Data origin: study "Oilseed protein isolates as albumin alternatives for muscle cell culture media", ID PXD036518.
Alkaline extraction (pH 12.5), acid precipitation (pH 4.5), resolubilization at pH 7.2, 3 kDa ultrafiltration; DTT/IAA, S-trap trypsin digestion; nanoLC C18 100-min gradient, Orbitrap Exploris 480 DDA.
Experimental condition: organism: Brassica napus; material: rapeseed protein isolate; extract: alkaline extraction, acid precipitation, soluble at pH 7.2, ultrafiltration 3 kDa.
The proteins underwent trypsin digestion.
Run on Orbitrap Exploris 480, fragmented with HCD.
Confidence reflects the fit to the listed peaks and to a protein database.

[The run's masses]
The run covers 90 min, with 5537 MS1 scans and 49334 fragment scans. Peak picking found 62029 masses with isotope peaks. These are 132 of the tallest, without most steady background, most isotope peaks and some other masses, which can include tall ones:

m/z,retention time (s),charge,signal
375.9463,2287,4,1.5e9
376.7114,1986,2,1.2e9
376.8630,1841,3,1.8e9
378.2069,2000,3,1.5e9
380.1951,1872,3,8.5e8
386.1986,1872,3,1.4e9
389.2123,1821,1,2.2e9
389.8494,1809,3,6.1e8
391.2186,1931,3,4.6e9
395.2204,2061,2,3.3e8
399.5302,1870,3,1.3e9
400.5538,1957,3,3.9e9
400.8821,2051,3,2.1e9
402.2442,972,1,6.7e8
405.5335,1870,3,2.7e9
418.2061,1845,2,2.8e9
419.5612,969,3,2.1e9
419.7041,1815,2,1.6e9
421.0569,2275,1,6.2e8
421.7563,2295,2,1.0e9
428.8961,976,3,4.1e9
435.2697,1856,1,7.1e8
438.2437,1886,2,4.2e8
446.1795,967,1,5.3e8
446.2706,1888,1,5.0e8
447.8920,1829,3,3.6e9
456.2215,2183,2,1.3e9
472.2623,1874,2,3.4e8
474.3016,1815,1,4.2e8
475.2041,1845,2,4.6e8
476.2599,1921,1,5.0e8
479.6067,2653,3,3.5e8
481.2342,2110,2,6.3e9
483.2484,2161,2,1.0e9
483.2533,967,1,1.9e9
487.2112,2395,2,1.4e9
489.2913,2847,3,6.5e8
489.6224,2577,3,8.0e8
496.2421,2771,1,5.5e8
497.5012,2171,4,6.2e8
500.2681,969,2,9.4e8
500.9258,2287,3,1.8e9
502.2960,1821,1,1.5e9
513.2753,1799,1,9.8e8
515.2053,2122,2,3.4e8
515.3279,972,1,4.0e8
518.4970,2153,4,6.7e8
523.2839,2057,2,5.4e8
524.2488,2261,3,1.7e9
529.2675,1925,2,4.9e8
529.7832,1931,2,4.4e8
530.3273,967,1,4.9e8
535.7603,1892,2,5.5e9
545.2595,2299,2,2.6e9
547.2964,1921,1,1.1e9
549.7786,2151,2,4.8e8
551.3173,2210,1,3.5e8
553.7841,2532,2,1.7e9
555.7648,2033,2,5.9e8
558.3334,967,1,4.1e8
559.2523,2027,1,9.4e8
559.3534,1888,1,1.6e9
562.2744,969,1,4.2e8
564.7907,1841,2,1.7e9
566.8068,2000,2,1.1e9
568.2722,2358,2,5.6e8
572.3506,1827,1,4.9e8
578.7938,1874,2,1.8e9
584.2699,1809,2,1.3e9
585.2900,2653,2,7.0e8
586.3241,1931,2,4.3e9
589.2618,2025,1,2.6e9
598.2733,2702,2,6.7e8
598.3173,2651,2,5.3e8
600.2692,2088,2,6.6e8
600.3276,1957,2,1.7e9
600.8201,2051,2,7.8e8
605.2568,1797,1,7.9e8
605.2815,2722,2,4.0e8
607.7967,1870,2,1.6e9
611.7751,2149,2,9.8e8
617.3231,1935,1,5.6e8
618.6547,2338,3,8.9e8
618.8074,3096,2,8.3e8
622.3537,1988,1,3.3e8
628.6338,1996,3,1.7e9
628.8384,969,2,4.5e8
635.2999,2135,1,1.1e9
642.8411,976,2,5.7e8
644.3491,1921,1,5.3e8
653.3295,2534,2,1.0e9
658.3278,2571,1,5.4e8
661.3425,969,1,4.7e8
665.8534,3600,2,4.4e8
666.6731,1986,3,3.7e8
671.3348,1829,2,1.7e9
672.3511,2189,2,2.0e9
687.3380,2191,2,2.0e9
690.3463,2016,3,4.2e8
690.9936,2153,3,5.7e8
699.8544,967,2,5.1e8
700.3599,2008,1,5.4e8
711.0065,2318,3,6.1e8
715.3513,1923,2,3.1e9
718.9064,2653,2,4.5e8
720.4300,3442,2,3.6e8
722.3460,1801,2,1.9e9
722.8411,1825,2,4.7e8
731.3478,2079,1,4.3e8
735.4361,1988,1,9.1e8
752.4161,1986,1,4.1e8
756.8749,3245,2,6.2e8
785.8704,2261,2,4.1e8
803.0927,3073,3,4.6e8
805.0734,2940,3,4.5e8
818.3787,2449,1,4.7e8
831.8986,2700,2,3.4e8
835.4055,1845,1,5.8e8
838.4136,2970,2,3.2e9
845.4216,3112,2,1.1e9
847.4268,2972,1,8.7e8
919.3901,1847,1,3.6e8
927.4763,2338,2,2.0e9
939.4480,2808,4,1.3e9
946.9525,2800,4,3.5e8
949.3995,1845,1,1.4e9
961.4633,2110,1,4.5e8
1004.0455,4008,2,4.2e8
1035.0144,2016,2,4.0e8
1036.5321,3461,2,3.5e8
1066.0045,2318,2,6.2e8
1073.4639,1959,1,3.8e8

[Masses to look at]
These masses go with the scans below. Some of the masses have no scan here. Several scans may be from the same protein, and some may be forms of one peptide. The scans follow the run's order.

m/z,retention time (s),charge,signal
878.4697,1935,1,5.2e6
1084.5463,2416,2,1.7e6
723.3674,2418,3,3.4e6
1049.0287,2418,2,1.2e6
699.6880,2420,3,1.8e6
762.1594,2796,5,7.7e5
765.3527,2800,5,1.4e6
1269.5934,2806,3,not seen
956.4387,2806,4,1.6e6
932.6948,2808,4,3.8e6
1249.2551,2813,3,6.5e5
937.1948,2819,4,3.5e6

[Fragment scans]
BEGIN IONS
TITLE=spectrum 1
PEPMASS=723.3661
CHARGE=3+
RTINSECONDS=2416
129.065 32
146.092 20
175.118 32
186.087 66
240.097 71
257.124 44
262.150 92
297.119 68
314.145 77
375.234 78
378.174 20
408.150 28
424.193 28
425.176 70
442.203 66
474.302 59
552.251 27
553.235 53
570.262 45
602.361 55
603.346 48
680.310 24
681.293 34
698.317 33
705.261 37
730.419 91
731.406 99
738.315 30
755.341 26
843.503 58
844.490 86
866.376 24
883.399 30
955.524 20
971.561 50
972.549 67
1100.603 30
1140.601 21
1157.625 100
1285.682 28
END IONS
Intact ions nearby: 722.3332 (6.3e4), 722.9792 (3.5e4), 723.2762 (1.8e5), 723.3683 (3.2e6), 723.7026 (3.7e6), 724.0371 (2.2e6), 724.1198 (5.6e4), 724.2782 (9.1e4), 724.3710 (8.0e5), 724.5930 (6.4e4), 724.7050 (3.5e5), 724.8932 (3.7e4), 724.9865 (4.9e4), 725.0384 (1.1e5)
Fragment annotation: 1157.625 = y(10); 731.406 = y(6); 262.150 = y(2); 844.490 = y(7); 375.234 = y(3); 314.145 = b(3); 240.097 = b(2)-NH3; 425.176 = b(4)-NH3; 297.119 = b(3)-NH3; 972.549 = y(8); 186.087 = int(QG); 442.203 = b(4); 474.302 = y(4); 602.361 = y(5); 553.235 = b(5)-NH3; 570.262 = b(5); 257.124 = b(2); 681.293 = b(6)-NH3; 698.317 = b(6); 175.118 = y(1); 883.399 = b(8); 738.315 = b(7)-NH3; 1100.603 = y(9); 424.193 = b(4)-H2O; 1285.682 = y(11); 552.251 = b(5)-H2O; 755.341 = b(7); 680.310 = b(6)-H2O; 866.376 = b(8)-NH3; 1140.601 = y(10)-NH3; 955.524 = y(8)-NH3
Possible peptides:
#1 QQGQQQGQQGQQLQ(deam)QVISR: 0.30
#2 QQGQQQGQQGQQLQQ(deam)VISR: 0.25
#3 QQGQQQGQQGQQ(deam)LQQVISR: 0.25
#4 QQGQQQGQQGQ(deam)QLQQVISR: 0.10
Source protein: a variant or close relative of Napin (NAP1, P17333)

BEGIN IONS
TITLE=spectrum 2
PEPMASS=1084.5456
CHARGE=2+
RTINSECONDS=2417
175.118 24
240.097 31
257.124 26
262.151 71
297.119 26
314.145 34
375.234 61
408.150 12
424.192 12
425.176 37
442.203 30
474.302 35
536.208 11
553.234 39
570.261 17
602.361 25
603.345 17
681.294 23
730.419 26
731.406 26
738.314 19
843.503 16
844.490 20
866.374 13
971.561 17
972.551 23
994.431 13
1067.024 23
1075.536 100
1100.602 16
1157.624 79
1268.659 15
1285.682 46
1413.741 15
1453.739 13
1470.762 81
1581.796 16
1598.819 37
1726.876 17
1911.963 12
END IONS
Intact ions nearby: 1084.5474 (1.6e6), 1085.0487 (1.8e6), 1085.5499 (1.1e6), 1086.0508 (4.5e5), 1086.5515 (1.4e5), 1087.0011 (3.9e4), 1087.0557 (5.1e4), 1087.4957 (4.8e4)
Fragment annotation: 1075.536 = precursor-H2O^2+; 1470.762 = y(13); 1157.624 = y(10); 262.151 = y(2); 375.234 = y(3); 1285.682 = y(11); 553.234 = b(5)-NH3; 1598.819 = y(14); 425.176 = b(4)-NH3; 474.302 = y(4); 314.145 = b(3); 240.097 = b(2)-NH3; 442.203 = b(4); 257.124 = b(2); 730.419 = y(6); 297.119 = b(3)-NH3; 602.361 = y(5); 175.118 = y(1); 681.294 = b(6)-NH3; 738.314 = b(7)-NH3; 971.561 = y(8); 570.261 = b(5); 1726.876 = y(15); 1581.796 = y(14)-NH3; 843.503 = y(7); 1100.602 = y(9); 1413.741 = y(12); 1268.659 = y(11)-NH3; 994.431 = b(9)-NH3; 866.374 = b(8)-NH3; 1453.739 = y(13)-NH3; 424.192 = b(4)-H2O; 1911.963 = y(17)
Possible peptides:
#1 QQGQQQGQQGQ(deam)QLQQVISR: 0.55
#2 QQGQQQGQQGQQ(deam)LQQVISR: 0.25
#3 QQGQQQGQQGQQLQQ(deam)VISR: 0.10
#4 QQGQQQGQQGQQLQ(deam)QVISR: 0.10
Source protein: a variant or close relative of Napin (NAP1, P17333)

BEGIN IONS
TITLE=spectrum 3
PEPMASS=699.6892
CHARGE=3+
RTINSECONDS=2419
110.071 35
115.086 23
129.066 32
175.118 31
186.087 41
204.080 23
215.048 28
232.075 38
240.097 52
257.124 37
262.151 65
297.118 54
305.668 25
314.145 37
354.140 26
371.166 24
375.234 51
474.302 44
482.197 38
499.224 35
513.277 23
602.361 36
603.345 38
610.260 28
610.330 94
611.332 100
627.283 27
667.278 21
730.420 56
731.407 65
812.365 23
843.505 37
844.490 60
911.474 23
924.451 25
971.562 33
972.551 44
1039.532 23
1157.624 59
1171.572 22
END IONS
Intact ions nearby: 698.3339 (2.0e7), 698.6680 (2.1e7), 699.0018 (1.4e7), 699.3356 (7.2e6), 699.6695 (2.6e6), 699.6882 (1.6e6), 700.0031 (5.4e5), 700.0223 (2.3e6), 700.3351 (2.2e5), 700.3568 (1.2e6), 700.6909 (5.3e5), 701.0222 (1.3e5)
Fragment annotation: 262.151 = y(2); 730.420 = y(6); 297.118 = b(3)-NH3; 240.097 = b(2)-NH3; 375.234 = y(3); 474.302 = y(4); 186.087 = int(QG); 482.197 = b(5)-NH3; 314.145 = b(3); 257.124 = b(2); 843.505 = y(7); 602.361 = y(5); 499.224 = b(5); 971.562 = y(8); 175.118 = y(1); 610.260 = b(6)-NH3; 627.283 = b(6); 354.140 = b(4)-NH3; 371.166 = b(4); 911.474 = y(17)-H2O^2+; 812.365 = b(8); 667.278 = b(7)-NH3
Possible peptides:
#1 QQGGQQGQQGQQLQQVISR at M+1: 0.30
#2 QQGGQQGQQGQ(deam)QLQQVISR: 0.25
#3 QQGGQQGQQGQQ(deam)LQQVISR: 0.15
#4 QQGGQQGQQGQQLQ(deam)QVISR: 0.05
Source protein: a variant or close relative of Napin (NAP1, P17333), if the peptide is right

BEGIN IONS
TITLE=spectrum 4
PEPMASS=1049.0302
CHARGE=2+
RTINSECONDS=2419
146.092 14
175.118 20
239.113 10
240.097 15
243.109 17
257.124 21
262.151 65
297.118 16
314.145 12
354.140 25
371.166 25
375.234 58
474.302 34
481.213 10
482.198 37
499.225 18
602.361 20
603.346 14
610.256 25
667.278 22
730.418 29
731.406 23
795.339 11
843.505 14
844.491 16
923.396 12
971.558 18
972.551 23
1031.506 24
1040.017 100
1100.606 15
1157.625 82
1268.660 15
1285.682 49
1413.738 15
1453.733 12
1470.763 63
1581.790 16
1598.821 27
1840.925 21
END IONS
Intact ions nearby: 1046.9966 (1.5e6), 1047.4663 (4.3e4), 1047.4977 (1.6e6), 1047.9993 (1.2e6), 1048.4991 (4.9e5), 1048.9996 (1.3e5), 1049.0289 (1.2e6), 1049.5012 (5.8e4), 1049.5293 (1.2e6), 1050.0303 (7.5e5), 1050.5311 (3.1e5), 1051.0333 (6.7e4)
Fragment annotation: 1040.017 = precursor-H2O^2+; 1157.625 = y(10); 262.151 = y(2); 1470.763 = y(13); 375.234 = y(3); 1285.682 = y(11); 482.198 = b(5)-NH3; 474.302 = y(4); 730.418 = y(6); 1598.821 = y(14); 610.256 = b(6)-NH3; 371.166 = b(4); 354.140 = b(4)-NH3; 667.278 = b(7)-NH3; 257.124 = b(2); 1840.925 = y(17); 175.118 = y(1); 602.361 = y(5); 971.558 = y(8); 499.225 = b(5); 243.109 = int(QGG); 1581.790 = y(14)-NH3; 297.118 = b(3)-NH3; 1413.738 = y(12); 240.097 = b(2)-NH3; 1268.660 = y(11)-NH3; 1100.606 = y(9); 843.505 = y(7); 314.145 = b(3); 923.396 = b(9)-NH3; 1453.733 = y(13)-NH3; 795.339 = b(8)-NH3; 239.113 = b(2)-H2O; 481.213 = b(5)-H2O
Possible peptides:
#1 QQGGQQGQQGQ(deam)QLQQVISR: 0.45
#2 QQGGQQGQQGQQ(deam)LQQVISR: 0.30
#3 QQGGQQGQQGQQLQ(deam)QVISR: 0.15
#4 QQGGQQGQQGQQLQQ(deam)VISR: 0.10
Source protein: a variant or close relative of Napin (NAP1, P17333)

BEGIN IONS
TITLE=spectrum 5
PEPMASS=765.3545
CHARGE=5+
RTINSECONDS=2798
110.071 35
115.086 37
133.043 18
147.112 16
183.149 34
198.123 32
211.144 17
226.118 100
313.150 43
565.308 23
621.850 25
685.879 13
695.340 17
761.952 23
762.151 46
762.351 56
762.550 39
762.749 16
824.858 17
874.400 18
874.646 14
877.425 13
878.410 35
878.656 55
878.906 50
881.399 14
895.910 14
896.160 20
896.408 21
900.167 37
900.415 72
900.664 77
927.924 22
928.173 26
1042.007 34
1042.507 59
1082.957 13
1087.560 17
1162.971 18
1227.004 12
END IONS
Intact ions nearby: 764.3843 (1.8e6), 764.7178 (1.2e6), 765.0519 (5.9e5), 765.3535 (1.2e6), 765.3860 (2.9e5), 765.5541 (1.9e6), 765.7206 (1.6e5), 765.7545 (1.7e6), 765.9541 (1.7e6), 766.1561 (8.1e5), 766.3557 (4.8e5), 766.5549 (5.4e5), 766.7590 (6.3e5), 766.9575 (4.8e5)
Fragment annotation: 226.118 = b(2); 762.351 = precursor-NH3^5+ M+2; 762.151 = precursor-NH3^5+ M+1; 313.150 = b(3); 762.550 = precursor-NH3^5+ M+3; 110.071 = H immonium; 198.123 = a(2); 621.850 = b(11)^2+; 565.308 = b(10)^2+; 761.952 = precursor-NH3^5+; 1162.971 = y(18)^2+; 133.043 = C(cam) immonium; 1087.560 = y(9); 824.858 = y(13)^2+; 147.112 = y(1); 881.399 = y(14)^2+; 685.879 = b(12)^2+; 1082.957 = y(17)^2+; 877.425 = y(7); 1227.004 = y(19)^2+
Possible peptides:
#1 PQSPQQRPPLLQQC(cam)C(cam)NELHQEEPLC(cam)VC(cam)PTLK plus a calcium ion in place of two protons (+37.947 Da), site not determined: 0.40
Source protein: a variant or close relative of Napin (NAP1, P17333), if the peptide is right

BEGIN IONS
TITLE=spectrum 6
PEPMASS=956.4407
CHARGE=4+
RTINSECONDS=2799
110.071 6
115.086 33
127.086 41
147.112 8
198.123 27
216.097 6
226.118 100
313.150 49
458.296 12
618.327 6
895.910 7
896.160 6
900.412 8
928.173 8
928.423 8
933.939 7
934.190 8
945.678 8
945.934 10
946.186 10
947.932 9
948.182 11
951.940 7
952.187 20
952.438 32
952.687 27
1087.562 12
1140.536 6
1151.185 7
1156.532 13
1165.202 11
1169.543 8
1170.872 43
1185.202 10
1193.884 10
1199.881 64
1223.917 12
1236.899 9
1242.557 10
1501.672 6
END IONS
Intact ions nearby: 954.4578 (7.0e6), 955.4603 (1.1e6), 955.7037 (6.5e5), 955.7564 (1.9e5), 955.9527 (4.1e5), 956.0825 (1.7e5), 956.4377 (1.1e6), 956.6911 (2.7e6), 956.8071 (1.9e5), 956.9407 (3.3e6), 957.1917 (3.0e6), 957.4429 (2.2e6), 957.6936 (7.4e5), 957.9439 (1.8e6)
Fragment annotation: 226.118 = b(2); 1199.881 = y(29)^3+; 313.150 = b(3); 1170.872 = y(28)^3+; 952.438 = precursor-NH3^4+ M+1; 198.123 = a(2); 952.687 = precursor-NH3^4+ M+2; 952.187 = precursor-NH3^4+; 458.296 = y(4); 1087.562 = y(9); 1242.557 = y(30)^3+; 147.112 = y(1); 951.940 = precursor-H2O^4+; 216.097 = int(QS); 110.071 = H immonium; 618.327 = y(5)
Possible peptides:
#1 PQSPQQRPPLLQQC(cam)C(cam)NELHQEEPLC(cam)VC(cam)PTLK + a calcium ion in place of two protons (+37.947 Da) (site open): 0.40
Source protein: a variant or close relative of Napin (NAP1, P17333), if the peptide is right

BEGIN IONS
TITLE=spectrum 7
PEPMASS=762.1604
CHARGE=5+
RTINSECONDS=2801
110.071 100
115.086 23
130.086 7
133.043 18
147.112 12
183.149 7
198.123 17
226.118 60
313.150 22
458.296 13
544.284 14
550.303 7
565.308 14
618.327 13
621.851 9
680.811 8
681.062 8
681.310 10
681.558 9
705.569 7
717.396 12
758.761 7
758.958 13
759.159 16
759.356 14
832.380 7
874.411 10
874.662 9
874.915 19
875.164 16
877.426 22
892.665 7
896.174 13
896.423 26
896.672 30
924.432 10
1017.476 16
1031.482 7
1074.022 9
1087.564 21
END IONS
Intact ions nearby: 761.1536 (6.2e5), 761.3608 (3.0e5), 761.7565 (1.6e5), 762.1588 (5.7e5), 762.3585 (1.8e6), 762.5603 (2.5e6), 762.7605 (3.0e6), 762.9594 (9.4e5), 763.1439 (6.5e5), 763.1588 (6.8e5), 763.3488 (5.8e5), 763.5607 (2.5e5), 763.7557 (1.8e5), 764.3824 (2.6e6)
Fragment annotation: 110.071 = H immonium; 226.118 = b(2); 313.150 = b(3); 877.426 = y(7); 1087.564 = y(9); 133.043 = C(cam) immonium; 198.123 = a(2); 759.159 = precursor-NH3^5+ M+2; 759.356 = precursor-NH3^5+ M+3; 544.284 = y(9)^2+; 565.308 = b(10)^2+; 458.296 = y(4); 618.327 = y(5); 758.958 = precursor-NH3^5+ M+1; 147.112 = y(1); 717.396 = y(6); 621.851 = b(11)^2+; 130.086 = y(1)-NH3; 758.761 = precursor-NH3^5+; 1031.482 = b(17)^2+
Possible peptides:
#1 PQSPQQRPPLLQQC(cam)C(cam)NELHQEEPLC(cam)VC(cam)PTLK, carrying a sodium ion in place of a proton (+21.982 Da) at an undetermined site: 0.40
Source protein: a variant or close relative of Napin (NAP1, P17333), if the peptide is right

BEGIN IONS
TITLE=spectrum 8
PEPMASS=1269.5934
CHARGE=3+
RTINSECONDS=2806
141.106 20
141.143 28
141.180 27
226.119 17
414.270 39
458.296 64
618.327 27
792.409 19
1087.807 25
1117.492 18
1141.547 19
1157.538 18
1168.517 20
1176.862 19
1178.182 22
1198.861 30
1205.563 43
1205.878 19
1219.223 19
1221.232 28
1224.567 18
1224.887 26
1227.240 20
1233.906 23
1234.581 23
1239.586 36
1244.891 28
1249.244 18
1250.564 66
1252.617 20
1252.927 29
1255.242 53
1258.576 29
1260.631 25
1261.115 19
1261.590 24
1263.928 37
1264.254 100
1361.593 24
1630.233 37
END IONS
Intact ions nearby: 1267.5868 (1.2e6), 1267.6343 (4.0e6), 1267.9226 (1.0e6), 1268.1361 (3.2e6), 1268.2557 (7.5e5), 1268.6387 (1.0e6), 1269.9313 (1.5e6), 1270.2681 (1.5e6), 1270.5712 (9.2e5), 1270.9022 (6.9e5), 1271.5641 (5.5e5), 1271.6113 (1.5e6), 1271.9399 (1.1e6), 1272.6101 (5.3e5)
Fragment annotation: 1264.254 = precursor-NH3^3+ M+1; 458.296 = y(4); 1263.928 = precursor-NH3^3+; 618.327 = y(5); 226.119 = b(2)
Possible peptides:
#1 PQSPQQRPPLLQQC(cam)C(cam)NELHQEEPLC(cam)VC(cam)PTLK, carrying a sodium ion in place of a proton (+21.982 Da) at an undetermined site: 0.40
Source protein: a variant or close relative of Napin (NAP1, P17333), if the peptide is right

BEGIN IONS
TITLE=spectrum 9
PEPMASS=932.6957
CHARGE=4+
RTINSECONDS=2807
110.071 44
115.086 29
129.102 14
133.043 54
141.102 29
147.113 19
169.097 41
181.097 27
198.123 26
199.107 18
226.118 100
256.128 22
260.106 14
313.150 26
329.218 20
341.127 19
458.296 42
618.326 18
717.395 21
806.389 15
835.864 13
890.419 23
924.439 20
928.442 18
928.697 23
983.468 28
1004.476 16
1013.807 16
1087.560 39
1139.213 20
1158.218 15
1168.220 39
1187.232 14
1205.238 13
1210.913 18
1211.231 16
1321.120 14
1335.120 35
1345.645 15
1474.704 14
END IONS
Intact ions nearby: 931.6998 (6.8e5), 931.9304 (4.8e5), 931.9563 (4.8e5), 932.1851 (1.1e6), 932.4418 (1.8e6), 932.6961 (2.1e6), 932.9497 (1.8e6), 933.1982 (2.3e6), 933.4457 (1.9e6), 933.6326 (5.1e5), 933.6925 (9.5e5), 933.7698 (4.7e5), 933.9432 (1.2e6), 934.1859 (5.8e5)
Fragment annotation: 133.043 = C(cam) immonium; 110.071 = H immonium; 458.296 = y(4); 1087.560 = y(9); 928.697 = precursor-NH3^4+ M+1; 717.395 = y(6); 147.113 = y(1); 618.326 = y(5); 928.442 = precursor-NH3^4+; 1345.645 = y(11); 129.102 = y(1)-H2O
Possible peptides:
#1 SQGPQQRPPLLQQC(cam)C(cam)N(-nh3)ELHQEEPLC(cam)VC(cam)PTLK: 0.10
#2 SQGPQQRPPLLQQC(cam)C(cam)NELHQ(-nh3)EEPLC(cam)VC(cam)PTLK: 0.05
#3 SQGPQQRPPLLQ(-nh3)QC(cam)C(cam)NELHQEEPLC(cam)VC(cam)PTLK: 0.05
#4 SQGPQQRPPLLQQ(-nh3)C(cam)C(cam)NELHQEEPLC(cam)VC(cam)PTLK: 0.05
Source protein: a variant or close relative of Napin (NAP1, P17333), if the peptide is right

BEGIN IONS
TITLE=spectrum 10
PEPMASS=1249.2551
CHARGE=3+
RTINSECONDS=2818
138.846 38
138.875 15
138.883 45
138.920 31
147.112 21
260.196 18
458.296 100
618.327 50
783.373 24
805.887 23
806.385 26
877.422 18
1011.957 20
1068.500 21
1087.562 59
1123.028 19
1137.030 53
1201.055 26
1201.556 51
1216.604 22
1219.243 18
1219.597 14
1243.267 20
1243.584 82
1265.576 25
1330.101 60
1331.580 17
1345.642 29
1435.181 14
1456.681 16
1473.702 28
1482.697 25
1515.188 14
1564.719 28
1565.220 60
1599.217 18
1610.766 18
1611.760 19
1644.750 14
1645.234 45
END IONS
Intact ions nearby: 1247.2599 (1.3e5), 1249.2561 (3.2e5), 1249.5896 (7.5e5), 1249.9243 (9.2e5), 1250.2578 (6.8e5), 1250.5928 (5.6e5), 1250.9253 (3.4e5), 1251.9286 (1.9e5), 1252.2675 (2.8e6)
Fragment annotation: 458.296 = y(4); 1243.584 = precursor-NH3^3+; 1330.101 = b(22)^2+; 1565.220 = b(26)^2+ M+1; 1087.562 = y(9); 1137.030 = b(19)^2+; 1201.556 = b(20)^2+ M+1; 618.327 = y(5); 1345.642 = y(11); 1564.719 = b(26)^2+; 1473.702 = y(12); 806.385 = y(13)^2+ M+1; 1201.055 = b(20)^2+; 1265.576 = b(21)^2+; 783.373 = b(7); 805.887 = y(13)^2+; 1216.604 = y(10); 1068.500 = b(18)^2+; 147.112 = y(1); 1011.957 = b(17)^2+; 1611.760 = y(13) M+1; 260.196 = y(2); 877.422 = y(7); 1610.766 = y(13); 1456.681 = y(12)-NH3; 1435.181 = b(24)^2+; 1515.188 = b(25)^2+
Possible peptides:
#1 SQ(deam)GPQQRPPLLQQC(cam)C(cam)NELHQEEPLC(cam)VC(cam)PTLK: 0.35
#2 SQGPQQ(deam)RPPLLQQC(cam)C(cam)NELHQEEPLC(cam)VC(cam)PTLK: 0.20
#3 SQGPQ(deam)QRPPLLQQC(cam)C(cam)NELHQEEPLC(cam)VC(cam)PTLK: 0.20
#4 SQGPQQRPPLLQQC(cam)C(cam)N(deam)ELHQEEPLC(cam)VC(cam)PTLK: 0.05
Source protein: a variant or close relative of Napin (NAP1, P17333), if the peptide is right

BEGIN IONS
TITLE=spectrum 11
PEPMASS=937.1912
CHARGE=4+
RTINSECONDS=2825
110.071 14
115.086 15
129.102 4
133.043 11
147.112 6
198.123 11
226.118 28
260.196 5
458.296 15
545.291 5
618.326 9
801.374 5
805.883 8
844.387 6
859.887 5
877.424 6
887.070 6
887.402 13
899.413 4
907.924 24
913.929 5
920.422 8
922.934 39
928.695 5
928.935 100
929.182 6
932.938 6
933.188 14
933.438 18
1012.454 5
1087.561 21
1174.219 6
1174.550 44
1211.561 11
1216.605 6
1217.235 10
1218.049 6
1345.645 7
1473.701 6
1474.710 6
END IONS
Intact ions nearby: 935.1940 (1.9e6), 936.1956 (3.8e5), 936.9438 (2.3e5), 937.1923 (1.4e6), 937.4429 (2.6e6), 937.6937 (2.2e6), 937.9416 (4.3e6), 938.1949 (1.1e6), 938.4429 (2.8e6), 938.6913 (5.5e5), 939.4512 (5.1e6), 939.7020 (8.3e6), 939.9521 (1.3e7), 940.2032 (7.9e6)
Fragment annotation: 1087.561 = y(9); 933.438 = precursor-NH3^4+ M+2; 458.296 = y(4); 110.071 = H immonium; 933.188 = precursor-NH3^4+ M+1; 887.402 = b(22)^3+ M+1; 133.043 = C(cam) immonium; 618.326 = y(5); 805.883 = y(13)^2+; 1345.645 = y(11); 1474.710 = y(12) M+1; 147.112 = y(1); 932.938 = precursor-NH3^4+; 887.070 = b(22)^3+; 1473.701 = y(12); 877.424 = y(7); 1216.605 = y(10); 545.291 = b(10)^2+; 260.196 = y(2); 129.102 = y(1)-H2O
Possible peptides:
#1 SQGPQQRPPLLQQC(cam)C(cam)N(deam)ELHQEEPLC(cam)VC(cam)PTLK: 0.35
#2 SQGPQQRPPLLQ(deam)QC(cam)C(cam)NELHQEEPLC(cam)VC(cam)PTLK: 0.15
#3 SQGPQQRPPLLQQ(deam)C(cam)C(cam)NELHQEEPLC(cam)VC(cam)PTLK: 0.15
#4 SQGPQQRPPLLQQC(cam)C(cam)NELHQEEPLC(cam)VC(cam)PTLK at M+1: 0.10
Source protein: a variant or close relative of Napin (NAP1, P17333), if the peptide is right

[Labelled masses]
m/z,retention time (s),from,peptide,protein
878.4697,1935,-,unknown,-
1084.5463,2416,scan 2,QQGQQQGQQGQ(deam)QLQQVISR (site uncertain),a variant or close relative of NAP1
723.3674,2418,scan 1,QQGQQQGQQGQQLQ(deam)QVISR (site uncertain),a variant or close relative of NAP1
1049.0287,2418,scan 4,QQGGQQGQQGQ(deam)QLQQVISR (site uncertain),a variant or close relative of NAP1
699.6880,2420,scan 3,QQGGQQGQQGQQLQQVISR at M+1 (only a guess),"a variant or close relative of NAP1, if the peptide is right"
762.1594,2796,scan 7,"PQSPQQRPPLLQQC(cam)C(cam)NELHQEEPLC(cam)VC(cam)PTLK, carrying a sodium ion in place of a proton (+21.982 Da) at an undetermined site (only a guess)","a variant or close relative of NAP1, if the peptide is right"
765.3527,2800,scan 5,"PQSPQQRPPLLQQC(cam)C(cam)NELHQEEPLC(cam)VC(cam)PTLK, carrying a calcium ion in place of two protons (+37.947 Da) at an undetermined site (only a guess)","a variant or close relative of NAP1, if the peptide is right"
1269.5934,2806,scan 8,"PQSPQQRPPLLQQC(cam)C(cam)NELHQEEPLC(cam)VC(cam)PTLK, carrying a sodium ion in place of a proton (+21.982 Da) at an undetermined site (only a guess)","a variant or close relative of NAP1, if the peptide is right"
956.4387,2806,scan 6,"PQSPQQRPPLLQQC(cam)C(cam)NELHQEEPLC(cam)VC(cam)PTLK plus a calcium ion in place of two protons (+37.947 Da), site not determined (only a guess)","a variant or close relative of NAP1, if the peptide is right"
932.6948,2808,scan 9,SQGPQQRPPLLQQC(cam)C(cam)N(-nh3)ELHQEEPLC(cam)VC(cam)PTLK (only a guess),"a variant or close relative of NAP1, if the peptide is right"
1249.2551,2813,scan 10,SQ(deam)GPQQRPPLLQQC(cam)C(cam)NELHQEEPLC(cam)VC(cam)PTLK (only a guess),"a variant or close relative of NAP1, if the peptide is right"
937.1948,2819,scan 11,SQGPQQRPPLLQQC(cam)C(cam)N(deam)ELHQEEPLC(cam)VC(cam)PTLK (only a guess),"a variant or close relative of NAP1, if the peptide is right"

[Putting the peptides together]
- Scans 1, 2 and 4: 2 peptides of Napin (NAP1, P17333) or of its close relatives. Scans 3, 5, 6, 7, 8, 9, 10 and 11 may belong here too.